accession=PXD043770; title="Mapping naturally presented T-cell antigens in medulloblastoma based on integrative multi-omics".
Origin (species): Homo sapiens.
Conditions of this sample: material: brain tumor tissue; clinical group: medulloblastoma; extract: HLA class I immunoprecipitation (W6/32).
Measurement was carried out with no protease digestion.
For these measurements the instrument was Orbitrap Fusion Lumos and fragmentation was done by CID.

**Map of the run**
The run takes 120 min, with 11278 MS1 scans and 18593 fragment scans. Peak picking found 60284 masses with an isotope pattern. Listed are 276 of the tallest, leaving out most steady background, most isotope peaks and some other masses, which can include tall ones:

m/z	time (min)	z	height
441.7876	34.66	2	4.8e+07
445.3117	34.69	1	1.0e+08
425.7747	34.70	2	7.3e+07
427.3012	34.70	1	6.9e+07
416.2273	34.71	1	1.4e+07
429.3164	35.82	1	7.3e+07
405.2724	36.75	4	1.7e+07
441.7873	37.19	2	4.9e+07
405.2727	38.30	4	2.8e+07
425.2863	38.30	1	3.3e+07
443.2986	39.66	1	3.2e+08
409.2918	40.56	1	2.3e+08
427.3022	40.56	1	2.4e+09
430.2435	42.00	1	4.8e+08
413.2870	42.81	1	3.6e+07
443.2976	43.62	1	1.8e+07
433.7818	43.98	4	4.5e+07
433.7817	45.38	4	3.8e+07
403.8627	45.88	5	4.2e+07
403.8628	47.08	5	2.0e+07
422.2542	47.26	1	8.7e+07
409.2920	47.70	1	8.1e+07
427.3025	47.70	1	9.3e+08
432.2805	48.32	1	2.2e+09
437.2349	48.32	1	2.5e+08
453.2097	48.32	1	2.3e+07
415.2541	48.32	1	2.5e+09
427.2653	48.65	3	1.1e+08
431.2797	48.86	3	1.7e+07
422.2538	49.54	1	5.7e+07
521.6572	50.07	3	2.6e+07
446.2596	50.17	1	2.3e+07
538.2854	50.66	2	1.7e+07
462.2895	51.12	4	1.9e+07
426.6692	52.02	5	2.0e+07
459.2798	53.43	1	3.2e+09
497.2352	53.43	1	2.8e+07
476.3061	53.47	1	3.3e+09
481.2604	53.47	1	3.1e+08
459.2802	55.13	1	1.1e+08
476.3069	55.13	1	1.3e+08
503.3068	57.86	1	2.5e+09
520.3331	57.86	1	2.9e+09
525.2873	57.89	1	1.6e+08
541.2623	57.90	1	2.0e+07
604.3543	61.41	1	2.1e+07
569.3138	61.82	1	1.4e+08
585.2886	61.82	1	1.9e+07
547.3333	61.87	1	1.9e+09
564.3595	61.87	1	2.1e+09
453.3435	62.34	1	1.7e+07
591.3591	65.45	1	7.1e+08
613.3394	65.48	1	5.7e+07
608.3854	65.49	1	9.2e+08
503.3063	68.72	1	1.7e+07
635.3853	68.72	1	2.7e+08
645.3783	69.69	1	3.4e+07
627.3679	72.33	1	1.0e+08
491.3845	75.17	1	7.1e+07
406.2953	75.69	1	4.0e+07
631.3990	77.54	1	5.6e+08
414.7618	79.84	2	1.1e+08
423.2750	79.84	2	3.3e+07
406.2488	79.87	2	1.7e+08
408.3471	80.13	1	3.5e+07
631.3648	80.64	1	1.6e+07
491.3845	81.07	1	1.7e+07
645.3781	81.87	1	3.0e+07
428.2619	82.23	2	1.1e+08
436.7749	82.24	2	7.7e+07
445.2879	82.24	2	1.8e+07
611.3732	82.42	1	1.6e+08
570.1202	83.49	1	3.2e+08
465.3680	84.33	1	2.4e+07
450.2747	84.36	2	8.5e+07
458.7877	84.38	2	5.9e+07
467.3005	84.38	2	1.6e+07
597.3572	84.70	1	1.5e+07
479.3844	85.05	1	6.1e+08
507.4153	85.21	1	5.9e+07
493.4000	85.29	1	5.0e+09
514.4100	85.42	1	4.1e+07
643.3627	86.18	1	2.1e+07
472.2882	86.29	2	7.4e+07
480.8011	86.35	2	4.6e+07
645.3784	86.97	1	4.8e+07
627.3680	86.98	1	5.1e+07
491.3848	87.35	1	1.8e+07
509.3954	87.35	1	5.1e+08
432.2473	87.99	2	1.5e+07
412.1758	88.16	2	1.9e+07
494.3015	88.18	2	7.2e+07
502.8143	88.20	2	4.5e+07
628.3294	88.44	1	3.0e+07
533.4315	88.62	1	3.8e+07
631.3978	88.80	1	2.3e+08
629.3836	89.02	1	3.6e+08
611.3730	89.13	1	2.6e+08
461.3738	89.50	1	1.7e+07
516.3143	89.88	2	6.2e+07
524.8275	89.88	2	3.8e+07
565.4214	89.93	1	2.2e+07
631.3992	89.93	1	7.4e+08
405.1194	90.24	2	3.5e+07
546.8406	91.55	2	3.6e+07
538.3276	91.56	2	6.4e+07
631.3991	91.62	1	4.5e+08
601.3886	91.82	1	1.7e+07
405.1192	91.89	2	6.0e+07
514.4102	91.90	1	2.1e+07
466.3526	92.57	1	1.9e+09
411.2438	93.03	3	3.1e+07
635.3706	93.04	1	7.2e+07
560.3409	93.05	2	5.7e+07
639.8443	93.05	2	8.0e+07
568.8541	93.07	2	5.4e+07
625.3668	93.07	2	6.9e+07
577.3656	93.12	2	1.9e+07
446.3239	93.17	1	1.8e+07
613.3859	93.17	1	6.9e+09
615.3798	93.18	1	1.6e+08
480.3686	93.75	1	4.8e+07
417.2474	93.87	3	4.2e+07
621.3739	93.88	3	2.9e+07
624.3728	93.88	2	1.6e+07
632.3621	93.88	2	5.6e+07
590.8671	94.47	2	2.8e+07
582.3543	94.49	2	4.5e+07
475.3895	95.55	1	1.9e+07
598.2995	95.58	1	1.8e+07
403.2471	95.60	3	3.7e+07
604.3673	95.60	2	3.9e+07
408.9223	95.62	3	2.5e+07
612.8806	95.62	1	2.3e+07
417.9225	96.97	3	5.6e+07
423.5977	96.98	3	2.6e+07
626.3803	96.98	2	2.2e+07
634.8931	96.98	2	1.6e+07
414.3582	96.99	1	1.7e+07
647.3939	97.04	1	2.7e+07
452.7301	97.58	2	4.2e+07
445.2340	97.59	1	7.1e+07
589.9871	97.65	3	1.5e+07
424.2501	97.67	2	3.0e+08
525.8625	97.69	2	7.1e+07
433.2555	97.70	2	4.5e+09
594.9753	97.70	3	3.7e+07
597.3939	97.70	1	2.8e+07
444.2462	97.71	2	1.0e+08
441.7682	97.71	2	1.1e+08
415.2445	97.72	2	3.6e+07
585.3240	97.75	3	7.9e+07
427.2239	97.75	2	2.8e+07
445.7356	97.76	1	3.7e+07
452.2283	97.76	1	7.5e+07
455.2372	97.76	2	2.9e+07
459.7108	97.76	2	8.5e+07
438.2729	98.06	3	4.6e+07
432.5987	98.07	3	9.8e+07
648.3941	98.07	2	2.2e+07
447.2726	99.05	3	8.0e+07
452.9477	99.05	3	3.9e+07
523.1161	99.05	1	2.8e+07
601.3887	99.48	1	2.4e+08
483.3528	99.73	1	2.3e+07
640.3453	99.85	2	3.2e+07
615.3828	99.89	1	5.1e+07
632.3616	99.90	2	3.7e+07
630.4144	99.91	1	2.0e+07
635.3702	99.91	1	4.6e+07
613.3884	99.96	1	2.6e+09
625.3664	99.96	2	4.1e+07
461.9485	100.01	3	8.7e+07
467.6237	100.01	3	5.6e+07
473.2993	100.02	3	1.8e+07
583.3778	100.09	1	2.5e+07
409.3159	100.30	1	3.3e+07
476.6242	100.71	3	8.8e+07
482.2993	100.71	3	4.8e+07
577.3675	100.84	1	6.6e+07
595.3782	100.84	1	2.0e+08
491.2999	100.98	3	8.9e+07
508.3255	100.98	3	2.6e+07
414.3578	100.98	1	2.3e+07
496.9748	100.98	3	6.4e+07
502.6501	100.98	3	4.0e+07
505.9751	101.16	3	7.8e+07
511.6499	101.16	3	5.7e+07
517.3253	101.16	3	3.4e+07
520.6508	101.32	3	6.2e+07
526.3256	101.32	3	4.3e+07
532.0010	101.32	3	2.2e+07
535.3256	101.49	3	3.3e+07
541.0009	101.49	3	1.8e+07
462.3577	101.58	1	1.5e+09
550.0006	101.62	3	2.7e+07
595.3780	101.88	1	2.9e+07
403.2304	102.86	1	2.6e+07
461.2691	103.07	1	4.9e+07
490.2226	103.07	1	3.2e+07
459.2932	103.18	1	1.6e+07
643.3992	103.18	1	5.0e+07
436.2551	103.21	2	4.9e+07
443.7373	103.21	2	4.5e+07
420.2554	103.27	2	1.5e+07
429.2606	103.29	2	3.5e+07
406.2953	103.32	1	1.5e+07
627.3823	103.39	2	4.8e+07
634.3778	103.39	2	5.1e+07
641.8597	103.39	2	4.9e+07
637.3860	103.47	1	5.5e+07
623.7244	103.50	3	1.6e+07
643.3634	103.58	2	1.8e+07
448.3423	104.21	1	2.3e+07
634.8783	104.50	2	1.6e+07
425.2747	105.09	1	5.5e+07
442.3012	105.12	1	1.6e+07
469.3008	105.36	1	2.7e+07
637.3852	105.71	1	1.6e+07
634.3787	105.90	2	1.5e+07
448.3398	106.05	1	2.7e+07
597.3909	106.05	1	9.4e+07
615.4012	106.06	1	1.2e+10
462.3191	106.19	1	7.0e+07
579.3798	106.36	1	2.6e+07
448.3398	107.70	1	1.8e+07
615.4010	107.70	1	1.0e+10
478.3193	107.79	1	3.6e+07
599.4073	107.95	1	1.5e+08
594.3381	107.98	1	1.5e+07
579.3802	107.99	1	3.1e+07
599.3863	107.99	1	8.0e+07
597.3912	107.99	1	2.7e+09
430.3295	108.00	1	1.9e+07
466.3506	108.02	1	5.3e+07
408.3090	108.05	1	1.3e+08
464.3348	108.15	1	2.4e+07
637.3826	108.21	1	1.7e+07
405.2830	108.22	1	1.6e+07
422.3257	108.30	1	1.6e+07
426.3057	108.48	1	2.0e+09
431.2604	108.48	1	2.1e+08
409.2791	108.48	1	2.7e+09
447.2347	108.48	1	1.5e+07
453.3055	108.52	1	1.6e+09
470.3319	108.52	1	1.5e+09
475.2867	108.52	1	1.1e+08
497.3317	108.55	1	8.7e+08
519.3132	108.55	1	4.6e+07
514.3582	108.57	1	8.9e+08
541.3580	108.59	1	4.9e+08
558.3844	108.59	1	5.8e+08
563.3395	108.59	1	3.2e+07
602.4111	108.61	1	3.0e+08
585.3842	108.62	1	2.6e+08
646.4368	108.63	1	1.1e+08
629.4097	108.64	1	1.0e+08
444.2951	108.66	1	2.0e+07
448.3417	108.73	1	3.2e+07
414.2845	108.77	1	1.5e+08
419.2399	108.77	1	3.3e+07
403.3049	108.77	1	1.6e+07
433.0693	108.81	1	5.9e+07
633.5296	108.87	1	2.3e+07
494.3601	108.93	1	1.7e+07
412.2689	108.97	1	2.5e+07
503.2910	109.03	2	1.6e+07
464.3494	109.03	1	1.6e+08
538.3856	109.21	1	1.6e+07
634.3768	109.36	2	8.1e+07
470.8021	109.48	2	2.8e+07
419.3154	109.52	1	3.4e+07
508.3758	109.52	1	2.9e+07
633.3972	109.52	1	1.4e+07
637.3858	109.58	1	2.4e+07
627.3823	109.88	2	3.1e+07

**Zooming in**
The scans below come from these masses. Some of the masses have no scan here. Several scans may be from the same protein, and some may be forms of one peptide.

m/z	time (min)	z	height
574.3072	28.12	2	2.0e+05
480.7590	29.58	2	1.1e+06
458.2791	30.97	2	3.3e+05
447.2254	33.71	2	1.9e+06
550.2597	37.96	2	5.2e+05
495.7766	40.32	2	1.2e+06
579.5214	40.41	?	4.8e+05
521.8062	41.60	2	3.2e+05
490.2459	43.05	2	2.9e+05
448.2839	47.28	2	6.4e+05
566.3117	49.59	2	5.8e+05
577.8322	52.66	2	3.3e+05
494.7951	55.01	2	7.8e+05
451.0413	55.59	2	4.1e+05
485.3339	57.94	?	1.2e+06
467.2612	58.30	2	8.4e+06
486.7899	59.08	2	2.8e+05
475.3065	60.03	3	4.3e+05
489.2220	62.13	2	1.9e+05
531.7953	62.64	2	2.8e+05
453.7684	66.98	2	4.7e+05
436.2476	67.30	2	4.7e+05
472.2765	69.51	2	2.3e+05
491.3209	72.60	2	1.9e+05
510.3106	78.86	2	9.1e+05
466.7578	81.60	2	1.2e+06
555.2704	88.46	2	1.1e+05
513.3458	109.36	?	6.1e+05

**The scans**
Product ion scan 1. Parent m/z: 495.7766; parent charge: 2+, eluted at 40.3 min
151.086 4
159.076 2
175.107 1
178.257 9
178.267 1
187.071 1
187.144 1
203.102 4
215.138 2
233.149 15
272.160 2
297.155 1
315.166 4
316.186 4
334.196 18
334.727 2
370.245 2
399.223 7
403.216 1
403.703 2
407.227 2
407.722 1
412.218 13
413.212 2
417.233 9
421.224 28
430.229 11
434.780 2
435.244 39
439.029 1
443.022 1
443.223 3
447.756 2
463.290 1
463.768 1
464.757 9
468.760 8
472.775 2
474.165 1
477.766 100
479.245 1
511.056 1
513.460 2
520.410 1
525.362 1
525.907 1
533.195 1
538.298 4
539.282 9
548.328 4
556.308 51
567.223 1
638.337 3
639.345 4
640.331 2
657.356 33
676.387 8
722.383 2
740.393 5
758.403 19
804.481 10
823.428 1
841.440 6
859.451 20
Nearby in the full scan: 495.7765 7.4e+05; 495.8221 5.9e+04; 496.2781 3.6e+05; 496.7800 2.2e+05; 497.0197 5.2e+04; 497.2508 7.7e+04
Peptide matches:
#1 DAKQLTTTI	0.99
Explained peaks:
233.149: y2
334.196: y3
435.244: y4
548.328: y5
676.387: y6
804.481: y7
187.071: b2
315.166: b3
443.223: b4
556.308: b5
657.356: b6
758.403: b7
859.451: b8
430.229: b8^2
215.138: y2-H2O
316.186: y3-H2O
417.233: y4-H2O
297.155: b3-H2O
538.298: b5-H2O
539.282: b5-NH3
639.345: b6-H2O
640.331: b6-NH3
740.393: b7-H2O
841.440: b8-H2O
421.224: b8-H2O^2
159.076: a2
175.107: internal TT-CO
203.102: internal TT
370.245: internal KQL

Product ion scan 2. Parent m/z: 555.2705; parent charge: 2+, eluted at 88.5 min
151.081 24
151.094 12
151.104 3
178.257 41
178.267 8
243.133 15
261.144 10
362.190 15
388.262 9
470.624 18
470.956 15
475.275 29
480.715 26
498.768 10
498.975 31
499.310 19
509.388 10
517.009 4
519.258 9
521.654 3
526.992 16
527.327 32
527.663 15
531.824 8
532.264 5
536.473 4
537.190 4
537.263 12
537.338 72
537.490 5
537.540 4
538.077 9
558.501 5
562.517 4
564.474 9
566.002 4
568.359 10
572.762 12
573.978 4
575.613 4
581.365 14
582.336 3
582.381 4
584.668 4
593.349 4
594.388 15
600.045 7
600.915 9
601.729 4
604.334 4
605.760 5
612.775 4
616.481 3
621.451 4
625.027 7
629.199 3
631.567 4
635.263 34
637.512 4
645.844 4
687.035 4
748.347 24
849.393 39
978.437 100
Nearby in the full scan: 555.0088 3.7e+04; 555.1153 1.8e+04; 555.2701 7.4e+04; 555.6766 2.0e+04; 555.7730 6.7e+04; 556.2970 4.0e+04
Peptide matches:
#1 MPYGWLTEI	0.95
Explained peaks:
261.144: y2
362.190: y3
475.275: y4
635.263: b5
748.347: b6
849.393: b7
978.437: b8
243.133: y2-H2O

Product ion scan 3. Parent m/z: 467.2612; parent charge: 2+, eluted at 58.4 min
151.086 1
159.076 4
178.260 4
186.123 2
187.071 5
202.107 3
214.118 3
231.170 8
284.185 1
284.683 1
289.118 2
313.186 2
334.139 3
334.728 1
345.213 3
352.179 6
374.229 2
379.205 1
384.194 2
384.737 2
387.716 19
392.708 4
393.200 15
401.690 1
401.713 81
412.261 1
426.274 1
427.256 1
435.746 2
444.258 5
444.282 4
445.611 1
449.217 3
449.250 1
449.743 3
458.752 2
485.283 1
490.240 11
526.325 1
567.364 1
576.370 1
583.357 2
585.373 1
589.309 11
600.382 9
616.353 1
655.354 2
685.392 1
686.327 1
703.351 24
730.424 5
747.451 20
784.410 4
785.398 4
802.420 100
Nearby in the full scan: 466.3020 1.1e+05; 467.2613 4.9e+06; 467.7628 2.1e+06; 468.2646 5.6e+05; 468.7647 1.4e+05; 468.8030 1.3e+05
Peptide matches:
#1 DAFRVNVI	0.99
Explained peaks:
231.170: y2
345.213: y3
444.282: y4
600.382: y5
747.451: y6
374.229: y6^2
187.071: b2
334.139: b3
490.240: b4
589.309: b5
703.351: b6
352.179: b6^2
802.420: b7
401.713: b7^2
426.274: y4-H2O
427.256: y4-NH3
583.357: y5-NH3
730.424: y6-NH3
686.327: b6-NH3
784.410: b7-H2O
785.398: b7-NH3
392.708: b7-H2O^2
393.200: b7-NH3^2
159.076: a2
458.752: precursor-NH3^2
186.123: internal VN-CO
214.118: internal VN
313.186: internal VNV

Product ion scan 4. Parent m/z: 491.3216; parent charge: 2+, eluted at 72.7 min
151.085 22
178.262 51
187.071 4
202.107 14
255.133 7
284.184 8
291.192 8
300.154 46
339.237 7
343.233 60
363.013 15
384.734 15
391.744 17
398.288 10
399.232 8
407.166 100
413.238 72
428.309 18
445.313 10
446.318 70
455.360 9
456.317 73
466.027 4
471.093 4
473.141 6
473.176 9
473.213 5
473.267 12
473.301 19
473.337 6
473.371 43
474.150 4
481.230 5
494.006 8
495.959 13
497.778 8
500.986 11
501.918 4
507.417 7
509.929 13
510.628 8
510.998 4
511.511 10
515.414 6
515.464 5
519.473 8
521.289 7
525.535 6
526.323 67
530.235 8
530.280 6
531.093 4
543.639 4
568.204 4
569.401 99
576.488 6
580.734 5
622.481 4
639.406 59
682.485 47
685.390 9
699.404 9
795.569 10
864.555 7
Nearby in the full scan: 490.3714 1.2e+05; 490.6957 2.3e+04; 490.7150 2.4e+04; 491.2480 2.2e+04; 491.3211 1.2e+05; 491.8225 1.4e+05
Peptide matches:
#1 DALLIIPKV	0.99
Explained peaks:
343.233: y3
456.317: y4
569.401: y5
682.485: y6
795.569: y7
398.288: y7^2
187.071: b2
300.154: b3
413.238: b4
526.323: b5
639.406: b6
864.555: b8
339.237: internal IPK

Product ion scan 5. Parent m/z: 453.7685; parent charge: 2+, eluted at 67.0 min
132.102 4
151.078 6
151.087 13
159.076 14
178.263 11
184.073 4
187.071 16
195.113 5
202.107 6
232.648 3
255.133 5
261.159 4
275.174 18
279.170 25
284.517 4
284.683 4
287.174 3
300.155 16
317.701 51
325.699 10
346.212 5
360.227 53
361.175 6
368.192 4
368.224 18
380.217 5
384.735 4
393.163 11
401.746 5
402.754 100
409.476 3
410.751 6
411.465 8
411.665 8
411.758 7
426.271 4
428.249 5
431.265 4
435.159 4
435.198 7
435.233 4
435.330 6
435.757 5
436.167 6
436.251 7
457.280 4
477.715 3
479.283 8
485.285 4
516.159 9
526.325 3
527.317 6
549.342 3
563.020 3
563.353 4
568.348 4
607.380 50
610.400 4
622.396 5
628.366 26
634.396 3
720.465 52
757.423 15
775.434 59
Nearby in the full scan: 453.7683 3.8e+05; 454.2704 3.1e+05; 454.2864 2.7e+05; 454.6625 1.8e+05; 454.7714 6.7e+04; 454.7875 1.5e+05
Peptide matches:
#1 DALKVTFL	0.99
Explained peaks:
132.102: y1
279.170: y2
380.217: y3
479.283: y4
607.380: y5
720.465: y6
187.071: b2
300.155: b3
428.249: b4
527.317: b5
628.366: b6
775.434: b7
261.159: y2-H2O
757.423: b7-H2O
159.076: a2

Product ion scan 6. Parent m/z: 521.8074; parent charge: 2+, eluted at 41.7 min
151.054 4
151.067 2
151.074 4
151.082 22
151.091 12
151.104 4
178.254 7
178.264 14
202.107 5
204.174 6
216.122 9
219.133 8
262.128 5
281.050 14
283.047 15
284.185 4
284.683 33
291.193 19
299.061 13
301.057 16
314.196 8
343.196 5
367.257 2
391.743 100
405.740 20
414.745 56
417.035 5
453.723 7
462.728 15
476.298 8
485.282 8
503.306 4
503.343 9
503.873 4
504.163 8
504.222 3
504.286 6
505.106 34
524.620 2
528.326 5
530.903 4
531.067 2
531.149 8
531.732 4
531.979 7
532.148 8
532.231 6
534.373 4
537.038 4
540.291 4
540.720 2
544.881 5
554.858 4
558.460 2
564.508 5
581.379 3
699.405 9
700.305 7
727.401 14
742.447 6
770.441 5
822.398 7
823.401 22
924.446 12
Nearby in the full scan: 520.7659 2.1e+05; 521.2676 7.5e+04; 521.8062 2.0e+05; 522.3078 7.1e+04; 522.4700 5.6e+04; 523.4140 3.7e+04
Peptide matches: not identified

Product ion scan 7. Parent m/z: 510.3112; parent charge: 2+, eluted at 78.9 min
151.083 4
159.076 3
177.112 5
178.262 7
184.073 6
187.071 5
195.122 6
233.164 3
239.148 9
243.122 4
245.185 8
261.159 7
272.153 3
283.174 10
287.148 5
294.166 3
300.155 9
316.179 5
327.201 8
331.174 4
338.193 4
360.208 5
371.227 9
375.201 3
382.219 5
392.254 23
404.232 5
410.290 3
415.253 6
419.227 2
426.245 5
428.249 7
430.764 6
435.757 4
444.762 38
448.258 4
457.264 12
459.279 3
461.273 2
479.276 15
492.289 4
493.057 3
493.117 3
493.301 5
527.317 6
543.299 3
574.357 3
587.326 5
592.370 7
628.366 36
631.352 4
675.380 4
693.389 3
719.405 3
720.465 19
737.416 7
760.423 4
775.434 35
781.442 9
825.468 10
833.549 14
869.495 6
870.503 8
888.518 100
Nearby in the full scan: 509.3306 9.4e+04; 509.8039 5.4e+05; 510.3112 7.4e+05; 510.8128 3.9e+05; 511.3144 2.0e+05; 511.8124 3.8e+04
Against scan 5, the neutral mass is about 113.09 Da heavier. Recurring here: that scan's b2, b3, b4, b5, b6 and b7. Moved by the same mass: scan 5's y1 to 245.185 (y2 here), y2 to 392.254 (y3 here), y3 to 493.301 (y4 here), y4 to 592.370 (y5 here), y5 to 720.465 (y6 here).
Peptide matches:
#1 DALKVTFLI	0.99
Explained peaks:
245.185: y2
392.254: y3
493.301: y4
592.370: y5
720.465: y6
833.549: y7
187.071: b2
300.155: b3
428.249: b4
527.317: b5
628.366: b6
775.434: b7
888.518: b8
444.762: b8^2
574.357: y5-H2O
870.503: b8-H2O
435.757: b8-H2O^2
159.076: a2
233.164: internal FL-CO
261.159: internal FL
461.273: internal VTFL

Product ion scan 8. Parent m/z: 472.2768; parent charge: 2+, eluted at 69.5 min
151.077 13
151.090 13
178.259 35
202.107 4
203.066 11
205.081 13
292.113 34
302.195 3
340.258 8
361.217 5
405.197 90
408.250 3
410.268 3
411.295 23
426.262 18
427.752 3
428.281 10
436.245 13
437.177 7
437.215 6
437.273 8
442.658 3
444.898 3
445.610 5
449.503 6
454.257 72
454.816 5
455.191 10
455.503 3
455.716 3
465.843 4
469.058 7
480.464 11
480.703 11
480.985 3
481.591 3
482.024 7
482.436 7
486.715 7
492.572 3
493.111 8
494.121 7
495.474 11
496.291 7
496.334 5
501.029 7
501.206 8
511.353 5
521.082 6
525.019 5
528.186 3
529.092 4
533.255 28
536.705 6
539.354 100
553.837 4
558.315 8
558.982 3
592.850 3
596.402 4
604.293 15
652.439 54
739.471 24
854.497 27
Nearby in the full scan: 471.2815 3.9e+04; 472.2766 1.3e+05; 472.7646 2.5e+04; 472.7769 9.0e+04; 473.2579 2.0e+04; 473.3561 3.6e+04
Peptide matches:
#1 LLLAQLSDA	0.99
Explained peaks:
205.081: y2
292.113: y3
405.197: y4
533.255: y5
604.293: y6
340.258: b3
411.295: b4
539.354: b5
652.439: b6
739.471: b7
854.497: b8
203.066: internal SD

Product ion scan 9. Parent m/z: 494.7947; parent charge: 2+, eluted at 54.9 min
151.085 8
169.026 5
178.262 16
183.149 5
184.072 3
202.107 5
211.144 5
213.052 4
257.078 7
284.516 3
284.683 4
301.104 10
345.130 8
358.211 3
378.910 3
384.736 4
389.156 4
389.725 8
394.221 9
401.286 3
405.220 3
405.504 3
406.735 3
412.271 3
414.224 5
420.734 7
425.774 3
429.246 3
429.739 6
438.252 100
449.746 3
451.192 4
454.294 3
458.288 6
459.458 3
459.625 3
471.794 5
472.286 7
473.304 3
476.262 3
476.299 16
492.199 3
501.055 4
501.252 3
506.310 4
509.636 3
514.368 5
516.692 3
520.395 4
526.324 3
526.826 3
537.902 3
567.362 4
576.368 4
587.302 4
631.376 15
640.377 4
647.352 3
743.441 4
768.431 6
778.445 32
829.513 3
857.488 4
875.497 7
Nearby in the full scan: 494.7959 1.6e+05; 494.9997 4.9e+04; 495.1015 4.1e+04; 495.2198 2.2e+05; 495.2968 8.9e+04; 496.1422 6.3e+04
Peptide matches:
#1 LPFGKVTNL	0.60
#2 LPFGKVTNI	0.35
Explained peaks (top candidate):
631.376: y6
778.445: y7
389.725: y7^2
875.497: y8
438.252: y8^2
211.144: b2
358.211: b3
743.441: b7
857.488: b8
429.246: b8^2
429.739: y8-NH3^2
420.734: b8-NH3^2
183.149: a2

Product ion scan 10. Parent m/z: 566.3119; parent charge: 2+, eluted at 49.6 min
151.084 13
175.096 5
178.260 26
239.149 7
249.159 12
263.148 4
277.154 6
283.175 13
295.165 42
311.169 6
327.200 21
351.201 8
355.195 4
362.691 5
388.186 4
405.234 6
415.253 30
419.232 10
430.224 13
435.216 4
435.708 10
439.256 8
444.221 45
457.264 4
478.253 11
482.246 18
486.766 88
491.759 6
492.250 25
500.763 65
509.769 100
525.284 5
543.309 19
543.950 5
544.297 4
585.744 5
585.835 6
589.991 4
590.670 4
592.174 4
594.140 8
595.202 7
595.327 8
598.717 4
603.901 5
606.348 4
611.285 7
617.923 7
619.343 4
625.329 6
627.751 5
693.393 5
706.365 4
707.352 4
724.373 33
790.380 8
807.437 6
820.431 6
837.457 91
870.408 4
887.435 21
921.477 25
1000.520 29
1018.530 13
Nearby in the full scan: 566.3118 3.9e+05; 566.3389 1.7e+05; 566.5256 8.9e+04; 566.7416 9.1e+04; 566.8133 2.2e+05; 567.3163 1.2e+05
Peptide matches:
#1 LPNNRELYI	0.99
Explained peaks:
295.165: y2
693.393: y5
807.437: y6
921.477: y7
1018.530: y8
509.769: y8^2
595.327: b5
724.373: b6
362.691: b6^2
837.457: b7
419.232: b7^2
1000.520: b8
500.763: b8^2
277.154: y2-H2O
706.365: b6-H2O
707.352: b6-NH3
820.431: b7-NH3
491.759: b8-H2O^2
492.250: b8-NH3^2
482.246: internal PNNR
611.285: internal PNNRE

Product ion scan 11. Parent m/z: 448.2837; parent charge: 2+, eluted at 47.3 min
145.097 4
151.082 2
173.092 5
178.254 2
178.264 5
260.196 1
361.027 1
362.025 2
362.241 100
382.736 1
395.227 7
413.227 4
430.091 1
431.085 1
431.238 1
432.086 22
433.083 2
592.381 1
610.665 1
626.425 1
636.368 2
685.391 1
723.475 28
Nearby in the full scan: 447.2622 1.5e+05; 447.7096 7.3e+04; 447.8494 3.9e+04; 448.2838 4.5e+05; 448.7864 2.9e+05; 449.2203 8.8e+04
Peptide matches:
#1 TAPPGVLKI	0.99
Explained peaks:
260.196: y2
626.425: y6
723.475: y7
362.241: y7^2
173.092: b2
636.368: b7
382.736: b8^2
145.097: a2
592.381: internal PPGVLK

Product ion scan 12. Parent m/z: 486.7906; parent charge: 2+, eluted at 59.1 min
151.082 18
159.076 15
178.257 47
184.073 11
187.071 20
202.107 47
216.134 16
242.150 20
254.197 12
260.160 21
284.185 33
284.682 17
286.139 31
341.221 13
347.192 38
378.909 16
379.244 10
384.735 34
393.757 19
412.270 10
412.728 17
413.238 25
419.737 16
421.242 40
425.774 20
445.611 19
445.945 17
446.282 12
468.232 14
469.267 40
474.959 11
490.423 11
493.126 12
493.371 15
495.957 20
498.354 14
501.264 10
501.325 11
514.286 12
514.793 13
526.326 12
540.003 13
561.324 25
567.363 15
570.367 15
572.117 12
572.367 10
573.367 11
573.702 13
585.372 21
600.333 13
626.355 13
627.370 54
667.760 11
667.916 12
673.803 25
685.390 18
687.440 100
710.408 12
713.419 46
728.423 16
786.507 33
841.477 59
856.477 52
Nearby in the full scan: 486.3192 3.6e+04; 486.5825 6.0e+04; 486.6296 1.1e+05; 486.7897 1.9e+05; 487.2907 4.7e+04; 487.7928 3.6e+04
Peptide matches:
#1 DAVSKVLQI	0.99
Explained peaks:
260.160: y2
687.440: y6
786.507: y7
393.757: y7^2
187.071: b2
286.139: b3
501.264: b5
600.333: b6
713.419: b7
841.477: b8
421.242: b8^2
242.150: y2-H2O
412.728: b8-NH3^2
159.076: a2

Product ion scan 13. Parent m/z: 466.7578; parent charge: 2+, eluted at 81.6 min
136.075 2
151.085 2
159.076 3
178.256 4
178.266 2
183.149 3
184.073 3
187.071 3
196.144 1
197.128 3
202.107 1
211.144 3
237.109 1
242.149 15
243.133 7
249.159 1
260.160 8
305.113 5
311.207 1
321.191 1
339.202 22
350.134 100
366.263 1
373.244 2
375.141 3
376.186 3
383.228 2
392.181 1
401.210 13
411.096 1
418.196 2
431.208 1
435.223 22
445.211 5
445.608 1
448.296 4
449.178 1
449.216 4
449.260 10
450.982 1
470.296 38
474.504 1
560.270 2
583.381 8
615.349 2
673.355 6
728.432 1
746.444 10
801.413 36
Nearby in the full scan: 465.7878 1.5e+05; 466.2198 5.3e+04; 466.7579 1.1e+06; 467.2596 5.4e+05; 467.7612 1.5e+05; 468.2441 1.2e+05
Peptide matches:
#1 DAYIPLQI	0.99
Explained peaks:
260.160: y2
373.244: y3
470.296: y4
583.381: y5
746.444: y6
187.071: b2
350.134: b3
560.270: b5
673.355: b6
801.413: b7
242.149: y2-H2O
243.133: y2-NH3
445.211: b4-H2O
159.076: a2
183.149: internal IP-CO
211.144: internal IP
339.202: internal PLQ
136.075: Y immonium

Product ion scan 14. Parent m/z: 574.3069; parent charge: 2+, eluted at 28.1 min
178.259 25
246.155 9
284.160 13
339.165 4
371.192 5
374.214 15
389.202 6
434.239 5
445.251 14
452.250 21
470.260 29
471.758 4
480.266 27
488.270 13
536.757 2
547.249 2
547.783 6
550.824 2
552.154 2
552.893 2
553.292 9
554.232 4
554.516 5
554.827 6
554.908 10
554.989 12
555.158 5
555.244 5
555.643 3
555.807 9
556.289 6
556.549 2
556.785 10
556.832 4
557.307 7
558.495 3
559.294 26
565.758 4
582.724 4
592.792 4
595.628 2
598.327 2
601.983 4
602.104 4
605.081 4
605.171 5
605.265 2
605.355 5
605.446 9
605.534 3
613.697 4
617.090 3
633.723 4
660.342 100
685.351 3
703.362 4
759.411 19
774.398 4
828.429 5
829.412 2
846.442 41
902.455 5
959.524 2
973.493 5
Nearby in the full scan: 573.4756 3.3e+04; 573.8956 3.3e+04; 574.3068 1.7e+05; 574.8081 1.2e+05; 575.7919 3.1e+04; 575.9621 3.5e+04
Peptide matches:
#1 STISVTNAQAR	0.99
Explained peaks:
246.155: y2
374.214: y3
445.251: y4
559.294: y5
660.342: y6
759.411: y7
846.442: y8
959.524: y9
480.266: y9^2
389.202: b4
488.270: b5
703.362: b7
774.398: b8
902.455: b9
973.493: b10
828.429: y8-H2O
829.412: y8-NH3
471.758: y9-NH3^2
284.160: b3-H2O
371.192: b4-H2O
470.260: b5-H2O
685.351: b7-H2O

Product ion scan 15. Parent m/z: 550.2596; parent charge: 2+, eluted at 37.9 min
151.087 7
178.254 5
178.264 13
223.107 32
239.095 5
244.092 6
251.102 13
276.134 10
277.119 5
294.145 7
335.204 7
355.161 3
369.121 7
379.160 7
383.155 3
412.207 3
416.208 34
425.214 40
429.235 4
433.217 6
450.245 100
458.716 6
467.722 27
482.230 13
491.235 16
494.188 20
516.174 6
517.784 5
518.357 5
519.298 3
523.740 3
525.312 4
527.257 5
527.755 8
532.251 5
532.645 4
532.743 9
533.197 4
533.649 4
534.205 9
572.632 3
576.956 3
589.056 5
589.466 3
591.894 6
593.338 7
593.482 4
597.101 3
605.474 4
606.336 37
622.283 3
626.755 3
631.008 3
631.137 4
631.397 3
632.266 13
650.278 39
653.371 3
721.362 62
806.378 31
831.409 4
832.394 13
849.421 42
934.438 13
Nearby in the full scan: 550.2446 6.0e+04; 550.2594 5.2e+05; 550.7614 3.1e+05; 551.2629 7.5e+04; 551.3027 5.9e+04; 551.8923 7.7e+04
Peptide matches:
#1 SYQDGVRQF	0.99
Explained peaks:
294.145: y2
450.245: y3
606.336: y5
721.362: y6
849.421: y7
425.214: y7^2
251.102: b2
379.160: b3
494.188: b4
650.278: b6
806.378: b7
934.438: b8
467.722: b8^2
276.134: y2-H2O
277.119: y2-NH3
433.217: y3-NH3
831.409: y7-H2O
832.394: y7-NH3
416.208: y7-H2O^2
533.197: b5-H2O
632.266: b6-H2O
458.716: b8-H2O^2
223.107: a2
622.283: a6
244.092: internal QD

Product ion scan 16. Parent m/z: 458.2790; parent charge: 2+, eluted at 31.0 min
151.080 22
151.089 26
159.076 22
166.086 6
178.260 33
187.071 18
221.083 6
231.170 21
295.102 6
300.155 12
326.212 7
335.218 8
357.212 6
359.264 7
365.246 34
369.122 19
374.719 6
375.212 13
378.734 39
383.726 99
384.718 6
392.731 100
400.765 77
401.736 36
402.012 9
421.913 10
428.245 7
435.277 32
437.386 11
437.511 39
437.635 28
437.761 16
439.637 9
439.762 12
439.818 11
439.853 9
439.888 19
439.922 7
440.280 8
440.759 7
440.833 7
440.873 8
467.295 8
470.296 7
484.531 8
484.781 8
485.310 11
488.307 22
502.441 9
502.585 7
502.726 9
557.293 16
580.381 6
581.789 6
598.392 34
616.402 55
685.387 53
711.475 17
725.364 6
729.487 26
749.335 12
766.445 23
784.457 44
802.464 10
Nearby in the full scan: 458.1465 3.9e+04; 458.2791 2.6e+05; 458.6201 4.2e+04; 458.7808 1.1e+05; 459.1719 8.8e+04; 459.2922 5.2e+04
Peptide matches:
#1 DALKEKVI	0.99
Explained peaks:
231.170: y2
359.264: y3
488.307: y4
616.402: y5
729.487: y6
365.246: y6^2
400.765: y7^2
187.071: b2
300.155: b3
428.245: b4
557.293: b5
685.387: b6
784.457: b7
392.731: b7^2
470.296: y4-H2O
598.392: y5-H2O
711.475: y6-H2O
766.445: b7-H2O
383.726: b7-H2O^2
159.076: a2
357.212: internal EKV
485.310: internal KEKV

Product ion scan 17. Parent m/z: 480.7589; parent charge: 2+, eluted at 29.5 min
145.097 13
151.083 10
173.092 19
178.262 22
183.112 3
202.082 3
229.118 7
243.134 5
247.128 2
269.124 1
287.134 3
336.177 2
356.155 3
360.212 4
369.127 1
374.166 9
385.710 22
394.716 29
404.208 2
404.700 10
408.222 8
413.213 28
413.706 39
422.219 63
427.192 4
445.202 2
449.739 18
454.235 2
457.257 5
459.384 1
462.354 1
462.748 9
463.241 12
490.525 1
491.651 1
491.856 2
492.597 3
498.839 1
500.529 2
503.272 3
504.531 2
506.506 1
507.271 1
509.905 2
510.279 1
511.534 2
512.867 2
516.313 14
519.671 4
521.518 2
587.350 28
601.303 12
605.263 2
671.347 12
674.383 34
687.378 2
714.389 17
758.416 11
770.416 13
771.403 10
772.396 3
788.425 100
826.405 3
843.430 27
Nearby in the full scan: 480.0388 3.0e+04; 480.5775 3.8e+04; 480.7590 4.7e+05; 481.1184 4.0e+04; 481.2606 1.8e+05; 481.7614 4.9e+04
Peptide matches:
#1 TANSARLEV	0.99
Explained peaks:
247.128: y2
360.212: y3
516.313: y4
587.350: y5
674.383: y6
788.425: y7
394.716: y7^2
173.092: b2
287.134: b3
374.166: b4
445.202: b5
601.303: b6
714.389: b7
843.430: b8
422.219: b8^2
229.118: y2-H2O
770.416: y7-H2O
771.403: y7-NH3
385.710: y7-H2O^2
269.124: b3-H2O
356.155: b4-H2O
427.192: b5-H2O
826.405: b8-NH3
413.213: b8-H2O^2
413.706: b8-NH3^2
145.097: a2
202.082: internal NS
243.134: internal LE

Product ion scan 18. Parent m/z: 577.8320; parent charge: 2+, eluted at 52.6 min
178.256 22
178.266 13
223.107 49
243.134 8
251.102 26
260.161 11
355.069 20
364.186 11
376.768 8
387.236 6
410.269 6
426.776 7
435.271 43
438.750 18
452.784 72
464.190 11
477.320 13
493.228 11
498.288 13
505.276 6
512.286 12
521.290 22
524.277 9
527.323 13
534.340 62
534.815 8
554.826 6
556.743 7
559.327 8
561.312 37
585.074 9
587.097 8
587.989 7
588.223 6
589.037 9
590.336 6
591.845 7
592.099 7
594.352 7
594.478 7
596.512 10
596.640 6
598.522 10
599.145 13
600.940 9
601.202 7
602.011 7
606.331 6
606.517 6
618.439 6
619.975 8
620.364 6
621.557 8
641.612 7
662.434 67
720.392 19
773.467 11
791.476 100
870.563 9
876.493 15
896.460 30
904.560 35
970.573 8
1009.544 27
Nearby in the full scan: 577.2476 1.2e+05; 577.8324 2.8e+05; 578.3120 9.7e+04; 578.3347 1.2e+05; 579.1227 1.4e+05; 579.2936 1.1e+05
Peptide matches:
#1 SYIEKVRFL	0.99
Explained peaks:
435.271: y3
534.340: y4
662.434: y5
791.476: y6
904.560: y7
452.784: y7^2
251.102: b2
364.186: b3
493.228: b4
720.392: b6
876.493: b7
438.750: b7^2
512.286: b8^2
773.467: y6-H2O
387.236: y6-H2O^2
223.107: a2
243.134: internal IE

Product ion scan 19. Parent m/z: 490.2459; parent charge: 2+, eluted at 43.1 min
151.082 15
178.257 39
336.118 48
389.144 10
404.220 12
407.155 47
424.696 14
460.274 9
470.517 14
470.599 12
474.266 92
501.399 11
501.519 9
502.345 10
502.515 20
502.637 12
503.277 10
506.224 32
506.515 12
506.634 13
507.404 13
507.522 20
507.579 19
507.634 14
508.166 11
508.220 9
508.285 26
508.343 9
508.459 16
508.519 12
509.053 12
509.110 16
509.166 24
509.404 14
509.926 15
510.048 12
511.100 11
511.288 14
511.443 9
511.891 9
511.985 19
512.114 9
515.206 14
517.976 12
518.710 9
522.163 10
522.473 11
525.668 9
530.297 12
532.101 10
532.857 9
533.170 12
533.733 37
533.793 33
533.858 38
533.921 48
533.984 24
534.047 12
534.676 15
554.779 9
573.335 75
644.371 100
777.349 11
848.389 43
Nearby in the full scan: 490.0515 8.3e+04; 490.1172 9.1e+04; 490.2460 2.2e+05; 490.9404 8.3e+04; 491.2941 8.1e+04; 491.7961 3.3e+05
Peptide matches:
#1 DGYAVDRAI	0.99
Explained peaks:
474.266: y4
573.335: y5
644.371: y6
404.220: y7^2
336.118: b3
407.155: b4
506.224: b5
777.349: b7
848.389: b8
424.696: b8^2
389.144: b4-H2O

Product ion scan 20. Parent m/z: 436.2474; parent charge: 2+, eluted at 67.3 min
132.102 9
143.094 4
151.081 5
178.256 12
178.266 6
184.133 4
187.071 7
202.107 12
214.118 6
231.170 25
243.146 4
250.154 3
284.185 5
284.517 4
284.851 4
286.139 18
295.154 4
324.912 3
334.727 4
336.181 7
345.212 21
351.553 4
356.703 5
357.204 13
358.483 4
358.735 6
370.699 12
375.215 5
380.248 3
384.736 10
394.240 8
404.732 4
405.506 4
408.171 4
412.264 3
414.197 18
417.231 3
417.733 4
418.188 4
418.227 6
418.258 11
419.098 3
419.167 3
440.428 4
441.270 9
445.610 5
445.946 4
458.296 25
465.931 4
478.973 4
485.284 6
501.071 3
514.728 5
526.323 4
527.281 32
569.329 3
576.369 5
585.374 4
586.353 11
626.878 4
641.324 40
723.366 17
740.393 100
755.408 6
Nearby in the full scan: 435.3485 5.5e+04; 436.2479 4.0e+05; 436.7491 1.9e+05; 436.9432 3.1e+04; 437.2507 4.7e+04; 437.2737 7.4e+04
Peptide matches:
#1 DAVQLNVI	0.99
Explained peaks:
132.102: y1
231.170: y2
345.212: y3
458.296: y4
586.353: y5
187.071: b2
286.139: b3
414.197: b4
527.281: b5
641.324: b6
740.393: b7
441.270: y4-NH3
569.329: y5-NH3
723.366: b7-NH3
214.118: internal NV

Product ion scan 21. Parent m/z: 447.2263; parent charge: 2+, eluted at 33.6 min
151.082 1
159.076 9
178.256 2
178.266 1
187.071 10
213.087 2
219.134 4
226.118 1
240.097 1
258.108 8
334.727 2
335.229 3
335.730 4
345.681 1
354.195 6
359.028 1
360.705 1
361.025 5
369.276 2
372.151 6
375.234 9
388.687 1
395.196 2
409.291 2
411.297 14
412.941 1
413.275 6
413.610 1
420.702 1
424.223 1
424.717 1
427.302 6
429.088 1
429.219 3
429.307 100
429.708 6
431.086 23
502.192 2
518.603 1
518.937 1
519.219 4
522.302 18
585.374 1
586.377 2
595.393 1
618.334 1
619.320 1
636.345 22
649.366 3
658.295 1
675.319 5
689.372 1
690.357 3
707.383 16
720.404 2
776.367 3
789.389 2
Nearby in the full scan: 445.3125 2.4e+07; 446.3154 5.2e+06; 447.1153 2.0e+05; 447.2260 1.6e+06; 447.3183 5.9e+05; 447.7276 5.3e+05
Peptide matches:
#1 DAANFRTV	0.99
Explained peaks:
219.134: y2
375.234: y3
522.302: y4
636.345: y5
707.383: y6
354.195: y6^2
187.071: b2
258.108: b3
372.151: b4
519.219: b5
675.319: b6
776.367: b7
388.687: b7^2
618.334: y5-H2O
619.320: y5-NH3
689.372: y6-H2O
690.357: y6-NH3
345.681: y6-NH3^2
240.097: b3-H2O
502.192: b5-NH3
658.295: b6-NH3
159.076: a2

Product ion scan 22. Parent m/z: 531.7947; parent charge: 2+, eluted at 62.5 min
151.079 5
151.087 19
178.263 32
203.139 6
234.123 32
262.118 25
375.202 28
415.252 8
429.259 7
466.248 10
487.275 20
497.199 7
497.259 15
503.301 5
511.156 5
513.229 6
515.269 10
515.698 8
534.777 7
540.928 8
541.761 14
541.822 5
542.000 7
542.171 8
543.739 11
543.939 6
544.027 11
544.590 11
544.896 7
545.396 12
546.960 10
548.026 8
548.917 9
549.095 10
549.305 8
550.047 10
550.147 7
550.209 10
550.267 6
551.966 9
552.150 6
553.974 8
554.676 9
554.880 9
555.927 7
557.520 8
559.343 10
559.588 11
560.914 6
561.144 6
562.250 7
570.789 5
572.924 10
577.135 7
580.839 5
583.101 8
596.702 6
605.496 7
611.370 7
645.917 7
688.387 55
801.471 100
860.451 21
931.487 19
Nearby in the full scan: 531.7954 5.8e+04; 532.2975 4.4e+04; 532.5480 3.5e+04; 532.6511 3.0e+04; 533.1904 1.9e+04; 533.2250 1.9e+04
Peptide matches:
#1 NFIEKVEAL	0.99
Explained peaks:
203.139: y2
559.343: y5
688.387: y6
801.471: y7
262.118: b2
375.202: b3
860.451: b7
931.487: b8
466.248: b8^2
234.123: a2

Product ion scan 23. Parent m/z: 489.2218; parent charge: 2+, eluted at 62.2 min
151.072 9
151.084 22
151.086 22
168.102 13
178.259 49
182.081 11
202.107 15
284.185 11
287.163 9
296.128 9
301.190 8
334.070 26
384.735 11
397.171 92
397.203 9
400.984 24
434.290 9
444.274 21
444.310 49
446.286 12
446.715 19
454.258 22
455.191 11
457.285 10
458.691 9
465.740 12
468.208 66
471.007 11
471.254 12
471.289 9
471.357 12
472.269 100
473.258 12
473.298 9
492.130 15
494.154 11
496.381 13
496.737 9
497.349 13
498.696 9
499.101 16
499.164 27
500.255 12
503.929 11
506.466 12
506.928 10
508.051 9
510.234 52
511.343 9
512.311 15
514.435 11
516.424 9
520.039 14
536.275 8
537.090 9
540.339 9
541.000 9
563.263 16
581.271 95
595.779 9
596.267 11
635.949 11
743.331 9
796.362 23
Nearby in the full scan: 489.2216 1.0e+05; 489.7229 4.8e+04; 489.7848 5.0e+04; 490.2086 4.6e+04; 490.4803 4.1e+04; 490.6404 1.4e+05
Peptide matches:
#1 SFFGAASQY	0.98
Explained peaks:
182.081: y1
397.171: y3
468.208: y4
596.267: y6
743.331: y7
510.234: b5
581.271: b6
796.362: b8
563.263: b6-H2O

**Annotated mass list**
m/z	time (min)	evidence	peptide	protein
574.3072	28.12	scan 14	STISVTNAQAR	MPDZ
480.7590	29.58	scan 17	TANSARLEV	GFAP
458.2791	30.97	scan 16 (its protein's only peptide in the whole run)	DALKEKVI	MAT2A (rests on one peptide)
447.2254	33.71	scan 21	DAANFRTV	MYO1B
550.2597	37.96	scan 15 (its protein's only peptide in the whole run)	SYQDGVRQF	SYNE1 (rests on one peptide)
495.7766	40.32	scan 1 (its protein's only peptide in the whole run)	DAKQLTTTI	NEDD9 (rests on one peptide)
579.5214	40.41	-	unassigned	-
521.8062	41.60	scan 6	unassigned	-
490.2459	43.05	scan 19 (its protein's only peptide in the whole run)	DGYAVDRAI	HNRNPL (rests on one peptide)
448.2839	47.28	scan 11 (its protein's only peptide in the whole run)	TAPPGVLKI	RASIP1 (rests on one peptide)
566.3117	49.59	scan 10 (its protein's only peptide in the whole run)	LPNNRELYI	EIF4A3 (rests on one peptide)
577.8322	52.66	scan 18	SYIEKVRFL	GFAP
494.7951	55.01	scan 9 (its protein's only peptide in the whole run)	LPFGKVTNL (I or L uncertain)	PTBP1 (or a close relative) (rests on one peptide)
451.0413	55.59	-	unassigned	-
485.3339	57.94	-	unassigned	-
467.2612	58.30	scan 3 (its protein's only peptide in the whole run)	DAFRVNVI	AP2M1 (rests on one peptide)
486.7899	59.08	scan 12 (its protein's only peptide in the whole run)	DAVSKVLQI	C4A (or a close relative) (rests on one peptide)
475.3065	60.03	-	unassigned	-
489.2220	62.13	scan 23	SFFGAASQY	FLI1
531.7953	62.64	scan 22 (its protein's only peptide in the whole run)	NFIEKVEAL	SUPT16H (rests on one peptide)
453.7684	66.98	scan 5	DALKVTFL	RTL8A (or a close relative)
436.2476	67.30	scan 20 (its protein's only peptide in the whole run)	DAVQLNVI	FAR1 (rests on one peptide)
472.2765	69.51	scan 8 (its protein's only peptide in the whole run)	LLLAQLSDA	TMEM9B (rests on one peptide)
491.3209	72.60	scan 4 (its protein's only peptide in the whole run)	DALLIIPKV	CCT6A (or a close relative) (rests on one peptide)
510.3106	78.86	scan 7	DALKVTFLI	RTL8A (or a close relative)
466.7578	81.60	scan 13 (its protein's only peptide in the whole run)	DAYIPLQI	PIH1D1 (rests on one peptide)
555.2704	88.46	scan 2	MPYGWLTEI	ANKH
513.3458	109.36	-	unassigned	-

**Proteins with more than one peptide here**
- Scans 5 and 7: 2 peptides of Retrotransposon Gag-like protein 8A (RTL8A, Q9BWD3). These scans cover residues 61-69 of its 113 residues. Each could also come from a close relative.
- Scans 17 and 18: 2 peptides of Glial fibrillary acidic protein (GFAP, P14136). These scans cover residues 82-90 and 131-139 of its 432 residues.